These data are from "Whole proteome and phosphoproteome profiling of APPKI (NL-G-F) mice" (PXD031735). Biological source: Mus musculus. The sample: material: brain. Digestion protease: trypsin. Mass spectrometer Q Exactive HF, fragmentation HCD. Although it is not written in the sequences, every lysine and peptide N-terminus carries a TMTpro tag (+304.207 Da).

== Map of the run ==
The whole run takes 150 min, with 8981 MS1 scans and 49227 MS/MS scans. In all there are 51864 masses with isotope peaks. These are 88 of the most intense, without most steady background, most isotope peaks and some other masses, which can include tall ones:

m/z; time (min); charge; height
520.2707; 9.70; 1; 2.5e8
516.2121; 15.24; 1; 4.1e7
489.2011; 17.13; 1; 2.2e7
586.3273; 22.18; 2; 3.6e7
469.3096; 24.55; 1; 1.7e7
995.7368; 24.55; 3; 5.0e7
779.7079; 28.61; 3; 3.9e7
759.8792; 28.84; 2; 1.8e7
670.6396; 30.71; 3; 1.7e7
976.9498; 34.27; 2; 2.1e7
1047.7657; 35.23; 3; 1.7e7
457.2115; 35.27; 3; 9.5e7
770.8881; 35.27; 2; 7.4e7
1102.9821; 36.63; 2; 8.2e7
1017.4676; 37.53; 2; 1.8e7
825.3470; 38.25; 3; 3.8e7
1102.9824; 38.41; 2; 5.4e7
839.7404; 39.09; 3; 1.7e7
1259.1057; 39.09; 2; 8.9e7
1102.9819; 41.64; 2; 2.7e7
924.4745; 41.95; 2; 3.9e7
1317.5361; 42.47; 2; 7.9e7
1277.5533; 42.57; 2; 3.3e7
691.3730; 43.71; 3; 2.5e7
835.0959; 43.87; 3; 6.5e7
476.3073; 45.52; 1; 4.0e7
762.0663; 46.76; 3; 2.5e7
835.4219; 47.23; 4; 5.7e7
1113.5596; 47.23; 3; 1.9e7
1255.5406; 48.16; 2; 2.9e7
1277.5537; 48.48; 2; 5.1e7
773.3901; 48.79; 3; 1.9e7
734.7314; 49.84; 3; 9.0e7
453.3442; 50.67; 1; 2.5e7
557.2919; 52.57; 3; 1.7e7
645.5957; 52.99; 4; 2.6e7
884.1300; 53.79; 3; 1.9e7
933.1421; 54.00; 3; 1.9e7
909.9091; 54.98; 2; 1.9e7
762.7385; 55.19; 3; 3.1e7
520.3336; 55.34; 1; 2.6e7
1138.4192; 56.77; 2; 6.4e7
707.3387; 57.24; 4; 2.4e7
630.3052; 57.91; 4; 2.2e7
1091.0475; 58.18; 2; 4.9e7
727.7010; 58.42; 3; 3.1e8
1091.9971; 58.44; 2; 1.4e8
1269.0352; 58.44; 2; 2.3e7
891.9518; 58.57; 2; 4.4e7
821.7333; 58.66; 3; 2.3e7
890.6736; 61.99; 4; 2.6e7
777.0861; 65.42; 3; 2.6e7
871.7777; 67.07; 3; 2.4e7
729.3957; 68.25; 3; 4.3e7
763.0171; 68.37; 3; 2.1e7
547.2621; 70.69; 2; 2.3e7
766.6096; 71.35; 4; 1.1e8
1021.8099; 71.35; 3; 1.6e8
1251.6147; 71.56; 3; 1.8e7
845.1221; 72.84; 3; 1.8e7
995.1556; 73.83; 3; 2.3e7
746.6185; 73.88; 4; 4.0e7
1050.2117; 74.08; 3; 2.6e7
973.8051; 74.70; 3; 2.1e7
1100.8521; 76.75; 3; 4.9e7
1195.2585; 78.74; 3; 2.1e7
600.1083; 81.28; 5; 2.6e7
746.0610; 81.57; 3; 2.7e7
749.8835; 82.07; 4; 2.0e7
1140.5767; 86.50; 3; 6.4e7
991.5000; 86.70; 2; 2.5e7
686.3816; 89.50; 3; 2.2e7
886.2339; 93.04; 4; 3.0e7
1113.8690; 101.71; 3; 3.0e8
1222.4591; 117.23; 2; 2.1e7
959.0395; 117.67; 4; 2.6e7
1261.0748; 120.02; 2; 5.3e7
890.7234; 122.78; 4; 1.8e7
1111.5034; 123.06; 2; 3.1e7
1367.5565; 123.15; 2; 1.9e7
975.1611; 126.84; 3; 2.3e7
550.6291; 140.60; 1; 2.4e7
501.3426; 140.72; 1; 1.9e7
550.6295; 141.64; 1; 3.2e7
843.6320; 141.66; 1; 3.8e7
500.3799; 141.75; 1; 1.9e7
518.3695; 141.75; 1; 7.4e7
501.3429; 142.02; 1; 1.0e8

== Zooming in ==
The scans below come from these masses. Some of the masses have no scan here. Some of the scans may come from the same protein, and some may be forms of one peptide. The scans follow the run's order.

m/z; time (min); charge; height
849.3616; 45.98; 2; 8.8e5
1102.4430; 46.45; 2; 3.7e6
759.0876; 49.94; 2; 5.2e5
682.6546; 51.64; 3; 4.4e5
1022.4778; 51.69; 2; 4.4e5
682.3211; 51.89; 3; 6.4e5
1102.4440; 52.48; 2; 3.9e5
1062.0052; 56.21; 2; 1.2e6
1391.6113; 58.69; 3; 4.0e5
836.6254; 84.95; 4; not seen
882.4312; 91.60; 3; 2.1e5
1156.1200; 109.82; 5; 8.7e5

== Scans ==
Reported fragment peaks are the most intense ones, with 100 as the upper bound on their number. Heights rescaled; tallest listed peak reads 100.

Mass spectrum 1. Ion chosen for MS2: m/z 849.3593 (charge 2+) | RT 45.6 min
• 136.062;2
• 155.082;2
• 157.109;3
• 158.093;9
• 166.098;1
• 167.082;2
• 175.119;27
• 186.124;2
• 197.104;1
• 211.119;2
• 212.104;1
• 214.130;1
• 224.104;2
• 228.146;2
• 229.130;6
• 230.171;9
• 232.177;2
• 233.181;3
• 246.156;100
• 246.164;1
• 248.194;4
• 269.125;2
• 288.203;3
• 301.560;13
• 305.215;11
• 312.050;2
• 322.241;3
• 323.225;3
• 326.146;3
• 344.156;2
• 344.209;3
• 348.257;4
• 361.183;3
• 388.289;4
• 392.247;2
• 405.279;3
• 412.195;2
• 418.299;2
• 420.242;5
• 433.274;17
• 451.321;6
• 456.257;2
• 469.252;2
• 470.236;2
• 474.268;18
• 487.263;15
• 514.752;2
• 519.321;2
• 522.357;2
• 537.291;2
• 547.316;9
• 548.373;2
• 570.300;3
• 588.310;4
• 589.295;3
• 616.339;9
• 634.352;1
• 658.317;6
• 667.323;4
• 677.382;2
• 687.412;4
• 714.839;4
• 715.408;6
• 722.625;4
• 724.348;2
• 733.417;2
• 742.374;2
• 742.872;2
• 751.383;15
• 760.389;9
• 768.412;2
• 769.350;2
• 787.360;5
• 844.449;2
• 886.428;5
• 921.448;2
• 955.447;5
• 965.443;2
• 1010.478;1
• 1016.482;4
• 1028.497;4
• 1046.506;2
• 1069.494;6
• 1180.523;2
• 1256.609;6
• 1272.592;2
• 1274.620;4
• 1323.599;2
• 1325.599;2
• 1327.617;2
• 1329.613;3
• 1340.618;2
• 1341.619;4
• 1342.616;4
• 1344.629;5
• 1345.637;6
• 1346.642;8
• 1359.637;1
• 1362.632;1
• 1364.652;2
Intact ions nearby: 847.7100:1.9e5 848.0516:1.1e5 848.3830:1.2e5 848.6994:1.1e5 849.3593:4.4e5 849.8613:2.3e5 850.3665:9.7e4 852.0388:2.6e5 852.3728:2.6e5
Ranking: {"QNS(ph)VES(ph)DLDAR": "near certain"}
Labelled peaks: y1-H2O (157.109); y1-NH3 (158.093); y1 (175.119); y2-H2O (228.146); y2-NH3 (229.130); y2 (246.156); intact tag (305.215); y3-NH3 (344.156); y3 (361.183); a1 (405.279); b1 (433.274); y4-H2O (456.257); y4 (474.268); a2 (519.321); b2 (547.316); y5 (589.295); b3-H3PO4 (616.339); y6-H3PO4 (658.317); b4-H3PO4 (715.408); y7-H3PO4 (787.360); b5-H3PO4 (844.449); y8-H3PO4 (886.428)

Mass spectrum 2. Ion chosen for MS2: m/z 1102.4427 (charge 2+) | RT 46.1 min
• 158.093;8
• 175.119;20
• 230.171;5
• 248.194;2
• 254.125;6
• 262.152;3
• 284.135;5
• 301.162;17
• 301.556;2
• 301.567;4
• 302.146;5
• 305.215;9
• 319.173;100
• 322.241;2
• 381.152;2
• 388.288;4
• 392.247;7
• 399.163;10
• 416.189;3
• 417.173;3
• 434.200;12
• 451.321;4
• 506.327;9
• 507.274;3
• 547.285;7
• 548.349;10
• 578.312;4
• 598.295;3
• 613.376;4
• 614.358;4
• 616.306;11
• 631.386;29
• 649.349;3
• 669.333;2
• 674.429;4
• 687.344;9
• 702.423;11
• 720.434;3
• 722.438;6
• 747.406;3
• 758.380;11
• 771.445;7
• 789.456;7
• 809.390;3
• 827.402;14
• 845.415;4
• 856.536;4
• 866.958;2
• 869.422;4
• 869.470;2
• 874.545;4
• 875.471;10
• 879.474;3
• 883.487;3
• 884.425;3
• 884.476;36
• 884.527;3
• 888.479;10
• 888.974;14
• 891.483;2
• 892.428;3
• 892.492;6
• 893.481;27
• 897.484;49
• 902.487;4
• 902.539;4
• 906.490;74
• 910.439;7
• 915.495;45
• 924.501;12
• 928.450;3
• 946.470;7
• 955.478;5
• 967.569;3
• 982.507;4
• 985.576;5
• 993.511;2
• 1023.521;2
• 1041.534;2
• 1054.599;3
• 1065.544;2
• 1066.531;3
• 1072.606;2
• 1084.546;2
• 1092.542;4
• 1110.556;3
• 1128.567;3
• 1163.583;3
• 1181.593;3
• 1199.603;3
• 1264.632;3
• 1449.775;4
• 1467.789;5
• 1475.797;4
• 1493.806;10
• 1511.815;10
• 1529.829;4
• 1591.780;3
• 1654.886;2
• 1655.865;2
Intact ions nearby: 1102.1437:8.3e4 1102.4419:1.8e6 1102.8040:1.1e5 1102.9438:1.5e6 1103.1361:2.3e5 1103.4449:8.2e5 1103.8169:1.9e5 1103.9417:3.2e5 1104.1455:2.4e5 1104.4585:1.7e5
Ranking: {"SRT(ph)ASLT(ph)S(ph)AAS(ph)IDGSR": "toss-up", "SRT(ph)AS(ph)LT(ph)SAAS(ph)IDGSR": "long shot", "SRTAS(ph)LT(ph)S(ph)AAS(ph)IDGSR": "long shot"}
Labelled peaks, taking the likeliest candidate: y1-NH3 (158.093); y1 (175.119); y2 (262.152); y3-H2O (301.162); y3-NH3 (302.146); intact tag (305.215); y3 (319.173); b1 (392.247); y4-H2O (416.189); y4-NH3 (417.173); y4 (434.200); y5 (547.285); b2 (548.349); y6-H3PO4 (616.306); b3-H3PO4 (631.386); y7-H3PO4 (687.344); b4-H3PO4 (702.423); y8-H3PO4 (758.380); b5-H3PO4 (789.456); b5-H2O (869.422); b6-H3PO4 (902.539); b6-H2O (982.507)

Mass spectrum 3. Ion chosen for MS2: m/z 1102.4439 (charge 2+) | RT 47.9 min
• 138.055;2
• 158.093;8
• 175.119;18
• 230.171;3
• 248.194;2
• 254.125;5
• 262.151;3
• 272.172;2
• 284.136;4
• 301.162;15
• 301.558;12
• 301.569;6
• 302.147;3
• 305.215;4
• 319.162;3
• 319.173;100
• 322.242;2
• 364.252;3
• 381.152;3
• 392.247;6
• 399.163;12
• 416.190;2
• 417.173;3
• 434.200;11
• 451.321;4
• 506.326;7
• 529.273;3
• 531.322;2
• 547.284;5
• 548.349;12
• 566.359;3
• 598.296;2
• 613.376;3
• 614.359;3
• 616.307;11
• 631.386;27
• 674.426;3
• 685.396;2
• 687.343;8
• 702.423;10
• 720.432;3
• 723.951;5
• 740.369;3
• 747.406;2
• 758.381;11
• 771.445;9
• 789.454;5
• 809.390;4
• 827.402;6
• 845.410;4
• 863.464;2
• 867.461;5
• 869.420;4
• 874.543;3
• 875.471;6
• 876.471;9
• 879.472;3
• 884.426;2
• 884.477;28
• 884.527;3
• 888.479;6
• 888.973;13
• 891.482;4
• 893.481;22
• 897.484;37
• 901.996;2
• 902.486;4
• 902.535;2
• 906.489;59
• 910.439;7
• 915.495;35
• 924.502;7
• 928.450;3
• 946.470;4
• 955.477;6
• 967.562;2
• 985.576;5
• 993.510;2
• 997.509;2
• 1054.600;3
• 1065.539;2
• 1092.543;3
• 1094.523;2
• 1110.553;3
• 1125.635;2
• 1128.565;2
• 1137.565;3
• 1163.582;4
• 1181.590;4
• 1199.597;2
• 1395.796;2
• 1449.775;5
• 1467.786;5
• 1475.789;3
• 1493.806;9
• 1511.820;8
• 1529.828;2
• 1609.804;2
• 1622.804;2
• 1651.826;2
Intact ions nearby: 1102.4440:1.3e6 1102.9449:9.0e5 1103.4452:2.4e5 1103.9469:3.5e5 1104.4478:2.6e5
Ranking: {"SRTAS(ph)LT(ph)S(ph)AAS(ph)IDGSR": "toss-up", "SRT(ph)ASLT(ph)S(ph)AAS(ph)IDGSR": "toss-up", "SRT(ph)AS(ph)LT(ph)SAAS(ph)IDGSR": "long shot"}
Labelled peaks, taking the likeliest candidate: y1-NH3 (158.093); y1 (175.119); y2 (262.151); y3-H2O (301.162); y3-NH3 (302.147); intact tag (305.215); y3 (319.173); a1 (364.252); b1 (392.247); y4-H2O (416.190); y4-NH3 (417.173); y4 (434.200); y5-H2O (529.273); b2-NH3 (531.322); y5 (547.284); b2 (548.349); y6-H3PO4 (616.307); b3-H2O (631.386); y7-H3PO4 (687.343); b4-H2O (702.423); b4 (720.432); y8-H3PO4 (758.381); b5-H3PO4 (789.454); b5-H2O (869.420); b6-H3PO4 (902.535)

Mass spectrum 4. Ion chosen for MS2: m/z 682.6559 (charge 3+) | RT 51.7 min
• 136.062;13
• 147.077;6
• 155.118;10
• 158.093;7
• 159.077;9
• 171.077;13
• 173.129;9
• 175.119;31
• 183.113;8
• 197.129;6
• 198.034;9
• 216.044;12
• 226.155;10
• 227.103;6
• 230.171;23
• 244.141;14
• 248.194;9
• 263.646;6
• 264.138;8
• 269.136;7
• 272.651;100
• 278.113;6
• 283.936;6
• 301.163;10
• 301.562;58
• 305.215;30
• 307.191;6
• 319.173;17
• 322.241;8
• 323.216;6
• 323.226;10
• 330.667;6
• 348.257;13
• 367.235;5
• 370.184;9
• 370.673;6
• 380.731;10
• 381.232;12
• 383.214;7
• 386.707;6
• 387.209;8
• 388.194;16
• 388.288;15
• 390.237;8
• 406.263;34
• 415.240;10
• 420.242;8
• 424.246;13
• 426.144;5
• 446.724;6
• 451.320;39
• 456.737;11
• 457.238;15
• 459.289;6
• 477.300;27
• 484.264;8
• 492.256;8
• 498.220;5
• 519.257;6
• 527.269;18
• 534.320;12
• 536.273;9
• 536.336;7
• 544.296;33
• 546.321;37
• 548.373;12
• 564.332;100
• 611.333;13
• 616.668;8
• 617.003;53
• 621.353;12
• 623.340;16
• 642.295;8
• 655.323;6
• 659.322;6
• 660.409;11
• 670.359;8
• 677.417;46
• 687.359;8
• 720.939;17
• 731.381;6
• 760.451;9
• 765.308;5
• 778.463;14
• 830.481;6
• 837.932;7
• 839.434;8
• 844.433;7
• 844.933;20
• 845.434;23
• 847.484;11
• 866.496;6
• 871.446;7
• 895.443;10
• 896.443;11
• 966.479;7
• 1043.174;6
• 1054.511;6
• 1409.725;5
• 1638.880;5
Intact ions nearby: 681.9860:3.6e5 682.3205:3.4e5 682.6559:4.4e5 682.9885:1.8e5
Ranking: {"TASLTS(ph)AASIDGSRS(ph)R at M+2": "toss-up", "TASLTSAAS(ph)IDGSRS(ph)R at M+2": "long shot", "TASLTS(ph)AASIDGS(ph)RSR at M+2": "long shot"}
Labelled peaks, taking the likeliest candidate: y1-NH3 (158.093); y1 (175.119); y2-H3PO4 (244.141); y5-H3PO4^2 (272.651); int GSR (301.163); intact tag (305.215); y7-H3PO4^2 (386.707); y7-H3PO4^2 iso1 (387.209); b1 (406.263); b2-H2O (459.289); b2 (477.300); y3 (498.220); a3 (536.336); y5-H3PO4 (544.296); b3-H2O (546.321); b3 (564.332); y6-H3PO4 (659.322); b4 (677.417); b5-H2O (760.451); b5 (778.463); b6-H3PO4 (847.484)

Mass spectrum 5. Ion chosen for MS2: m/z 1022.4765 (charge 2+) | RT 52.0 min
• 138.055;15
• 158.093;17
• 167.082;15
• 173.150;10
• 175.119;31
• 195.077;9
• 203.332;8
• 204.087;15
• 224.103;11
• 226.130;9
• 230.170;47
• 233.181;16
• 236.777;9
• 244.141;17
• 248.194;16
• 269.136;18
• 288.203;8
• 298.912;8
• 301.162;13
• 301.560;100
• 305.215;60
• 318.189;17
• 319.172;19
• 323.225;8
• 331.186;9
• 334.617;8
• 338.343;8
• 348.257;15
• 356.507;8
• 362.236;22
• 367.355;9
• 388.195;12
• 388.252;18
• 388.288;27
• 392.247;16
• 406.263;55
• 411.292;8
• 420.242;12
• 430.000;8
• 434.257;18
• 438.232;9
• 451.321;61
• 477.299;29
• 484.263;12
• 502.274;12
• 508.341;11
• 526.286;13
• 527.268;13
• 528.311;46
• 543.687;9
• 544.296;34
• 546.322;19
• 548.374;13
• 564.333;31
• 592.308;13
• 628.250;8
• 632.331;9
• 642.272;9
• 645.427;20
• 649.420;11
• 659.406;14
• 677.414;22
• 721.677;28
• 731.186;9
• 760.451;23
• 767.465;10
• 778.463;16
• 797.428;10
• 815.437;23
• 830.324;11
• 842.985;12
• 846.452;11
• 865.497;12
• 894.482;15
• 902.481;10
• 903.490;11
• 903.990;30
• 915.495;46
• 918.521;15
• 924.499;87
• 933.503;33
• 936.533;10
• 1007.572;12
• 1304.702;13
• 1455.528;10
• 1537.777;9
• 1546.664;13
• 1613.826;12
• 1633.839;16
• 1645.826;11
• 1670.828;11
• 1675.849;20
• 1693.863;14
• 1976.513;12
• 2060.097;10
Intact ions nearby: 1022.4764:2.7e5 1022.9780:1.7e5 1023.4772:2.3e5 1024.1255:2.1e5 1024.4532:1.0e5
Ranking: {"TASLTSAAS(ph)IDGSRS(ph)R": "very likely", "TASLTSAAS(ph)IDGS(ph)RSR": "long shot"}
Labelled peaks, taking the likeliest candidate: y1-NH3 (158.093); y1 (175.119); y2-H3PO4 (244.141); int GSR (301.162); intact tag (305.215); b1 (406.263); b2 (477.299); y5-H3PO4 (544.296); b3-H2O (546.322); b3 (564.333); y5 (642.272); a4 (649.420); b4-H2O (659.406); b4 (677.414); b5-H2O (760.451); b5 (778.463); b6 (865.497); b7-H2O (918.521); b7 (936.533); b8 (1007.572); b11-H3PO4 (1304.702)

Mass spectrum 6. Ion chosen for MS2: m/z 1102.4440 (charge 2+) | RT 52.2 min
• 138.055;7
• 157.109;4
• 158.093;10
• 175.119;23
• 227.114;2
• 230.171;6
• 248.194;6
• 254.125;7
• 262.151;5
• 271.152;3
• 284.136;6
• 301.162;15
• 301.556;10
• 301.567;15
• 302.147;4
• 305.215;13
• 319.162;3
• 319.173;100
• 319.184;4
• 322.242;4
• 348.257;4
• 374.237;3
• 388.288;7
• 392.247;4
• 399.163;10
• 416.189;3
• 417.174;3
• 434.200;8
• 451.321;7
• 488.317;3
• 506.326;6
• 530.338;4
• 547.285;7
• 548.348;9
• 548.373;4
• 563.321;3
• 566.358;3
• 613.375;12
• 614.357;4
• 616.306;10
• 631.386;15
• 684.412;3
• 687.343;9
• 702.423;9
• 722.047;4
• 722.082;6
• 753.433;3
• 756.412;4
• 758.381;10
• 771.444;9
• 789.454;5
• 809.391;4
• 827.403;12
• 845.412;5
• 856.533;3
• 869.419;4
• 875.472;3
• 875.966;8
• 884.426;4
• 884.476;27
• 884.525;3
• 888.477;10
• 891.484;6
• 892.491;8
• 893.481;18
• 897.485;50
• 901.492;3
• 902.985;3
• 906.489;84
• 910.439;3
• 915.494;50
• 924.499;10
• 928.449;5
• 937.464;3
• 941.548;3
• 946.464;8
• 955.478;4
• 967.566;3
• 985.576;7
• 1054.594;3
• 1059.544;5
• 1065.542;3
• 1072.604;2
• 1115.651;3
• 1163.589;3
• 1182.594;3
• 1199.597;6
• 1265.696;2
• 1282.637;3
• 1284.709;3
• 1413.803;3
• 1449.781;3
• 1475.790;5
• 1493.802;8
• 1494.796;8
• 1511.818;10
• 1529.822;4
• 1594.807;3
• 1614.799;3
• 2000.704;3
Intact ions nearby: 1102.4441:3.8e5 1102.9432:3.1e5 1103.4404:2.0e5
Ranking: {"SRT(ph)AS(ph)LT(ph)SAAS(ph)IDGSR": "likely", "SRT(ph)ASLT(ph)S(ph)AAS(ph)IDGSR": "long shot"}
Labelled peaks, taking the likeliest candidate: y1-H2O (157.109); y1-NH3 (158.093); y1 (175.119); y2 (262.151); y3-H2O (301.162); y3-NH3 (302.147); intact tag (305.215); y3 (319.173); b1 (392.247); y4-H2O (416.189); y4-NH3 (417.174); y4 (434.200); b2-H2O (530.338); y5 (547.285); b2 (548.348); y6-H3PO4 (616.306); b3-H3PO4 (631.386); y7-H3PO4 (687.343); b4-H3PO4 (702.423); y8-H3PO4 (758.381); y9-H3PO4 (845.412); b5-H3PO4 (869.419)

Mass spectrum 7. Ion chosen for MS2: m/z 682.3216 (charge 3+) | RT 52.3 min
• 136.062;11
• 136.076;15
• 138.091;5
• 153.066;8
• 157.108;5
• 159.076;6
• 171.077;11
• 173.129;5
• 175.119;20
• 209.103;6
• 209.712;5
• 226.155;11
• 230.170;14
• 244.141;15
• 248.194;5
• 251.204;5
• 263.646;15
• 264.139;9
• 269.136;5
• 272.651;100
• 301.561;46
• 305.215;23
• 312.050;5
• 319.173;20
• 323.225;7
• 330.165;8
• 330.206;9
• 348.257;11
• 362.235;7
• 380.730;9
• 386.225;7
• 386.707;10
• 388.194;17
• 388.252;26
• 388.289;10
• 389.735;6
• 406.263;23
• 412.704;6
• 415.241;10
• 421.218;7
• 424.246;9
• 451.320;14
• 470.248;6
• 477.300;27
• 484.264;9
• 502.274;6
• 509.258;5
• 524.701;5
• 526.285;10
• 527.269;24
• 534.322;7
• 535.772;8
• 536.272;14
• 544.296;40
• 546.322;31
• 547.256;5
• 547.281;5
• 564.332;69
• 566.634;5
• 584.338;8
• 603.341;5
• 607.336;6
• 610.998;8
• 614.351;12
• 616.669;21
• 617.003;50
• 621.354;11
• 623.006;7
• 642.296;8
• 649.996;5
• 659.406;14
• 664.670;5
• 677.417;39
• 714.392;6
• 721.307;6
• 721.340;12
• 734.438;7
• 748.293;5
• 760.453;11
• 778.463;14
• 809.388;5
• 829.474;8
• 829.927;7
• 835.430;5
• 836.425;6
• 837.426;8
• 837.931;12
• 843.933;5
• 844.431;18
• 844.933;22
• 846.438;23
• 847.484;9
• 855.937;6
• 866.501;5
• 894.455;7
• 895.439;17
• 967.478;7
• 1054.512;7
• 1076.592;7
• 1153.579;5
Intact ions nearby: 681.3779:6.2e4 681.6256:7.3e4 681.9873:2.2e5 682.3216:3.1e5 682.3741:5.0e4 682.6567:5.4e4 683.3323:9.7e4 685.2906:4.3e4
Ranking: {"TASLTS(ph)AASIDGSRS(ph)R at M+1": "toss-up", "TASLTSAAS(ph)IDGSRS(ph)R at M+1": "long shot", "TASLTS(ph)AASIDGS(ph)RSR at M+1": "long shot", "TASLTSAAS(ph)IDGS(ph)RSR at M+1": "long shot"}
Labelled peaks, taking the likeliest candidate: y1-H2O (157.108); y1 (175.119); y2-H3PO4 (244.141); y5-H3PO4^2 (272.651); intact tag (305.215); y6-H3PO4^2 (330.165); y7-H3PO4^2 (386.707); b1 (406.263); b2 (477.300); y5-H3PO4 (544.296); b3-H2O (546.322); b3 (564.332); b4-H2O (659.406); b4 (677.417); b5-H2O (760.453); b5 (778.463); b6-H3PO4 (847.484); b9-H3PO4 (1076.592)

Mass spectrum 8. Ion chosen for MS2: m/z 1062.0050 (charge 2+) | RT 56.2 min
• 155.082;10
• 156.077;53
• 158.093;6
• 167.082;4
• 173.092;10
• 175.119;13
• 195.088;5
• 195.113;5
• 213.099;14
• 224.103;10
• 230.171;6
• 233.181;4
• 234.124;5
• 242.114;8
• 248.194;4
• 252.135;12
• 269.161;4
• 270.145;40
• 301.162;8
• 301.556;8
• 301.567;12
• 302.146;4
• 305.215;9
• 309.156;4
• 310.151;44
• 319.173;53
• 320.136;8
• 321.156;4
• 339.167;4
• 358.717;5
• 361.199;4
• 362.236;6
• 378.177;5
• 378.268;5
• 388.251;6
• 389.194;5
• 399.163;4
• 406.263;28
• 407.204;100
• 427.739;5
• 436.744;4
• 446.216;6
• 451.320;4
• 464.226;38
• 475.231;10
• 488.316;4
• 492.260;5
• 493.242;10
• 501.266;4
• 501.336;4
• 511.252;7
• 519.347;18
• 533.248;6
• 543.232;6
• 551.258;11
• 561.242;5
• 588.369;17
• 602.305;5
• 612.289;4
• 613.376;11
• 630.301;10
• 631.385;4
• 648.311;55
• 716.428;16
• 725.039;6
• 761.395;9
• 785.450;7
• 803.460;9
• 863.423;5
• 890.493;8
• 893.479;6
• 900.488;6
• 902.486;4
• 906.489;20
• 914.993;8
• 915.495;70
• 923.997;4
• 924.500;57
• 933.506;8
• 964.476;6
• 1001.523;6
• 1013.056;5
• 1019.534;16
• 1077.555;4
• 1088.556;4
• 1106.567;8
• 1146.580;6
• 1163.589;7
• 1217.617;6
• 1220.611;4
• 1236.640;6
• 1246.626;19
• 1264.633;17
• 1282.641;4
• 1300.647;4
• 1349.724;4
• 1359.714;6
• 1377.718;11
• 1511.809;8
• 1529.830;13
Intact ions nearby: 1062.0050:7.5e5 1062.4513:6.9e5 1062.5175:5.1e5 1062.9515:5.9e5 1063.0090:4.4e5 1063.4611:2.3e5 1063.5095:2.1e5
Ranking: {"TLS(ph)QSSESGTLPSGPPGH": "likely", "TLSQS(ph)SESGTLPSGPPGH": "long shot", "TLSQSS(ph)ESGTLPSGPPGH": "long shot"}
Labelled peaks, taking the likeliest candidate: int GP (155.082); y1 (156.077); y2-H2O (195.088); int PP (195.113); y2 (213.099); int PSG-H2O (224.103); int PSG (242.114); int GPP (252.135); intact tag (305.215); int GPPG (309.156); y3 (310.151); int PSGP (339.167); a1 (378.268); y4-H2O (389.194); b1 (406.263); y4 (407.204); y5 (464.226); int PSGPPG (493.242); b2-H2O (501.336); b2 (519.347); y6-H2O (533.248); y6 (551.258); b3-H3PO4 (588.369); y7-H2O (630.301); y7 (648.311); b4-H3PO4 (716.428); y8 (761.395); b5-H3PO4 (803.460); b6-H3PO4 (890.493); b7-H3PO4 (1019.534); b8-H3PO4 (1106.567); b9-H3PO4 (1163.589); b10-H3PO4 (1264.633); b11-H3PO4 (1377.718)

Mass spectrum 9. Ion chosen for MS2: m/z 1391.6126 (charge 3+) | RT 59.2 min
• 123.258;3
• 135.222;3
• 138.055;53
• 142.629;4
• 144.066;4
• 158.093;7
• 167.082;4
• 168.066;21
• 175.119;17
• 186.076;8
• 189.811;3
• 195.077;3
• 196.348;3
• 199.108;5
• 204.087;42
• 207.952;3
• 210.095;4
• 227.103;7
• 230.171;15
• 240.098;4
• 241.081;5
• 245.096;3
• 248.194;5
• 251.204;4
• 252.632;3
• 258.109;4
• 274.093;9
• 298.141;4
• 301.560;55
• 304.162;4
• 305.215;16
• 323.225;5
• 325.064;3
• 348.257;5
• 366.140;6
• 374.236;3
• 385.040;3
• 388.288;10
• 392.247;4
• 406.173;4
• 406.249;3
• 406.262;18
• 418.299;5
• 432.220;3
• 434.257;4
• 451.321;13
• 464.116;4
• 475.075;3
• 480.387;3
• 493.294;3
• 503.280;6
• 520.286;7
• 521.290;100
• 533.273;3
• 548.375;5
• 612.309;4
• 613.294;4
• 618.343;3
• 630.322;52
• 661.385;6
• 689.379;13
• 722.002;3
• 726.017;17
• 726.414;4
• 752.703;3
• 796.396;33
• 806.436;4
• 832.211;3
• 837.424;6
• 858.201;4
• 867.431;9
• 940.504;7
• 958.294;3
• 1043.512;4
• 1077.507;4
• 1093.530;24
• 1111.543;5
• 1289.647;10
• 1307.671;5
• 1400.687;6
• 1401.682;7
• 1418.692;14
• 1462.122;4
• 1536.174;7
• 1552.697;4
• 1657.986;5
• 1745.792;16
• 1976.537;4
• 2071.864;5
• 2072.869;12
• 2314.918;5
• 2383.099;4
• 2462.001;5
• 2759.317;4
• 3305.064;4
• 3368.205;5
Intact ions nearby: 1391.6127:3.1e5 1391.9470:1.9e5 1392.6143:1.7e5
Ranking: {"TDPAPM(ox)APPPRGEEEEEEEEDEPVPEAPS(ph)PTQER at M+1": "very likely"}
Labelled peaks: y1-NH3 (158.093); y1 (175.119); int PEA (298.141); y2 (304.162); intact tag (305.215); b1 (406.262); y3 (432.220); a2 (493.294); b2-H2O (503.280); b2 (521.290); y4 (533.273); y5-H2O (612.309); y5-NH3 (613.294); b3 (618.343); y5 (630.322); a4 (661.385); b4 (689.379); y7-H3PO4 (796.396); y8-H3PO4 (867.431); b7-CH4SO (940.504); b17^2 (1077.507); y10-H3PO4 (1093.530); y12-H3PO4 (1289.647); y13-H3PO4 (1418.692)

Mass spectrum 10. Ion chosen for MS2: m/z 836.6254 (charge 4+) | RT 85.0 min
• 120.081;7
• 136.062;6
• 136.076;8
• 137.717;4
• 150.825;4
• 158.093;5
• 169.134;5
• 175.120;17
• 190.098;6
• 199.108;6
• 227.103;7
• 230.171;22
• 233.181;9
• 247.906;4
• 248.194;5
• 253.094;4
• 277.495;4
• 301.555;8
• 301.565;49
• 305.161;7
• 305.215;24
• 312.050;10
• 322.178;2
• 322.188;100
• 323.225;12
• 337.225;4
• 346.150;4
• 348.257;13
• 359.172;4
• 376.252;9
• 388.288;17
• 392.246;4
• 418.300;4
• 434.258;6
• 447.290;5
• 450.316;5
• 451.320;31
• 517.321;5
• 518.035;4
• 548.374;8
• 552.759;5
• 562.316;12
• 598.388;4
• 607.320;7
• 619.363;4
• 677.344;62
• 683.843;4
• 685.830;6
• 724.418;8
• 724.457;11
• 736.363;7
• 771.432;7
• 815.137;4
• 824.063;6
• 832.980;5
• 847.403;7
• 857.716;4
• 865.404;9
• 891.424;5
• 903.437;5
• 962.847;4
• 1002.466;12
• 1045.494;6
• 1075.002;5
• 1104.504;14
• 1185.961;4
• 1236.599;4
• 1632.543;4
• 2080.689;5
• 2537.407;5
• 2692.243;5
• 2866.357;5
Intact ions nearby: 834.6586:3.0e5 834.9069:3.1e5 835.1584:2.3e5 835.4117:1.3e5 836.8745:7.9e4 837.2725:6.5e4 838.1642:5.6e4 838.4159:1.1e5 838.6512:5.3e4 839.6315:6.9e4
Ranking: {"AADDPEIGERDSHT(ph)PVS(ph)VHEEIGDFR at M+1": "likely", "AADDPEIGERDS(ph)HTPVS(ph)VHEEIGDFR at M+1": "long shot"}
Labelled peaks, taking the likeliest candidate: imm F (120.081); y1-NH3 (158.093); y1 (175.120); int PE-CO (199.108); int PE (227.103); y2-NH3 (305.161); intact tag (305.215); y2 (322.188); a1 (348.257); b1 (376.252); b2 (447.290); b3 (562.316); y5 (607.320); b4 (677.344); y12-H3PO4^2 (683.843); y6 (736.363); y7-H2O (847.403); y7 (865.404); b6 (903.437); y8 (1002.466)

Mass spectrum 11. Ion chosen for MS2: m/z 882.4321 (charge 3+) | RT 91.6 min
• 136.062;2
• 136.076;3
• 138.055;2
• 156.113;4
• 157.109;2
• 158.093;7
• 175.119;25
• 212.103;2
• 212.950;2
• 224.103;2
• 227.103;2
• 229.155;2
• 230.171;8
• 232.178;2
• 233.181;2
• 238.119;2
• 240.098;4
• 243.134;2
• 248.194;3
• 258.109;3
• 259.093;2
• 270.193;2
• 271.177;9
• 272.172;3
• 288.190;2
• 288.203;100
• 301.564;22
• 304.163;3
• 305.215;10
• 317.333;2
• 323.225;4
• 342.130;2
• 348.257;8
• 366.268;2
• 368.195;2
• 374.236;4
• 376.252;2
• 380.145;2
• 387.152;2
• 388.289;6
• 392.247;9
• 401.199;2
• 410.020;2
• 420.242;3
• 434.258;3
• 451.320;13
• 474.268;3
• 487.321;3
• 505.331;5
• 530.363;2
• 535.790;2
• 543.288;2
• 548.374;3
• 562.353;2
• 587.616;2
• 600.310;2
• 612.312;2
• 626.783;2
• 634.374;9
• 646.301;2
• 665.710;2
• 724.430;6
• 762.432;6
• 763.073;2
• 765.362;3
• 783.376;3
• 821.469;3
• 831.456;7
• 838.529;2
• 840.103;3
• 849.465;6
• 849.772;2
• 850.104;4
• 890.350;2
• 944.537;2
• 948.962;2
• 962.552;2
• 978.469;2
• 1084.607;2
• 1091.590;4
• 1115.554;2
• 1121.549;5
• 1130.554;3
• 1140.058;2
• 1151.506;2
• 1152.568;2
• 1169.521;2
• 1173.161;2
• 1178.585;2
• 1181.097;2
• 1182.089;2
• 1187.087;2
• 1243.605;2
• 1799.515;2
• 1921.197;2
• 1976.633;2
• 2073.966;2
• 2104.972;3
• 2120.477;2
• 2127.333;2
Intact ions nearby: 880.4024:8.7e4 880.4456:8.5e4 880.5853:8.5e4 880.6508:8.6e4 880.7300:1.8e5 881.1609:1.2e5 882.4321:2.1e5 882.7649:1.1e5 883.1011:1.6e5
Ranking: {"SIEQSIEQEEGLNRSS(ph)ADLR": "likely", "SIEQSIEQEEGLNRS(ph)SADLR": "long shot"}
Labelled peaks, taking the likeliest candidate: y1-H2O (157.109); y1-NH3 (158.093); y1 (175.119); int EQ-H2O (240.098); int IE (243.134); int EQ (258.109); int EE (259.093); y2-H2O (270.193); y2-NH3 (271.177); y2 (288.203); intact tag (305.215); int EQE (387.152); b1 (392.247); y4 (474.268); b2-H2O (487.321); b2 (505.331); y10-H3PO4^2 (535.790); y5-H3PO4 (543.288); y11-H3PO4^2 (600.310); b3 (634.374); b4 (762.432); a5 (821.469); b5-H2O (831.456); b5 (849.465); p-H3PO4^3 (849.772); p-H3PO4^3 iso1 (850.104); b6-H2O (944.537); b6 (962.552); b7 (1091.590); b18-H3PO4^2 (1130.554); b19-H3PO4^2 (1187.087)

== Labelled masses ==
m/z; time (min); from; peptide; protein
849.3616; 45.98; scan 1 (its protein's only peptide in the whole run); QNS(ph)VES(ph)DLDAR; Bptf (rests on one peptide)
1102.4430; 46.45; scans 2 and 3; SRTAS(ph)LT(ph)S(ph)AAS(ph)IDGSR (site uncertain); Ndrg2
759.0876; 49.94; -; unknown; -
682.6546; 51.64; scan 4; TASLTS(ph)AASIDGSRS(ph)R at M+2 (site uncertain); Ndrg2
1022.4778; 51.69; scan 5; TASLTSAAS(ph)IDGSRS(ph)R (site uncertain); Ndrg2
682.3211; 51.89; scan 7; TASLTS(ph)AASIDGSRS(ph)R at M+1 (site uncertain); Ndrg2
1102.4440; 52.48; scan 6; SRT(ph)AS(ph)LT(ph)SAAS(ph)IDGSR (site uncertain); Ndrg2
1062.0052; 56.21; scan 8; TLS(ph)QSSESGTLPSGPPGH (site uncertain); Ndrg2
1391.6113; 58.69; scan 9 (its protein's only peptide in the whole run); TDPAPM(ox)APPPRGEEEEEEEEDEPVPEAPS(ph)PTQER at M+1; Clip3 (rests on one peptide)
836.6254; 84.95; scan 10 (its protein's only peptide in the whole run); AADDPEIGERDSHT(ph)PVS(ph)VHEEIGDFR at M+1 (site uncertain); Bptf (rests on one peptide)
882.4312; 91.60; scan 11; SIEQSIEQEEGLNRSS(ph)ADLR (site uncertain); Stx1a
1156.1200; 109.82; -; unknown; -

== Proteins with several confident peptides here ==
- Scans 1 and 10: 2 peptides of Bromodomain PHD finger transcription factor (Bptf, A2A654). These scans cover residues 739-764 and 1310-1320 of its 3036 residues.
- Scans 2, 3, 4, 5, 6, 7 and 8: 3 peptides of Protein NDRG2 (Ndrg2, Q9QYG0). These scans cover residues 328-345 and 348-365 of its 371 residues.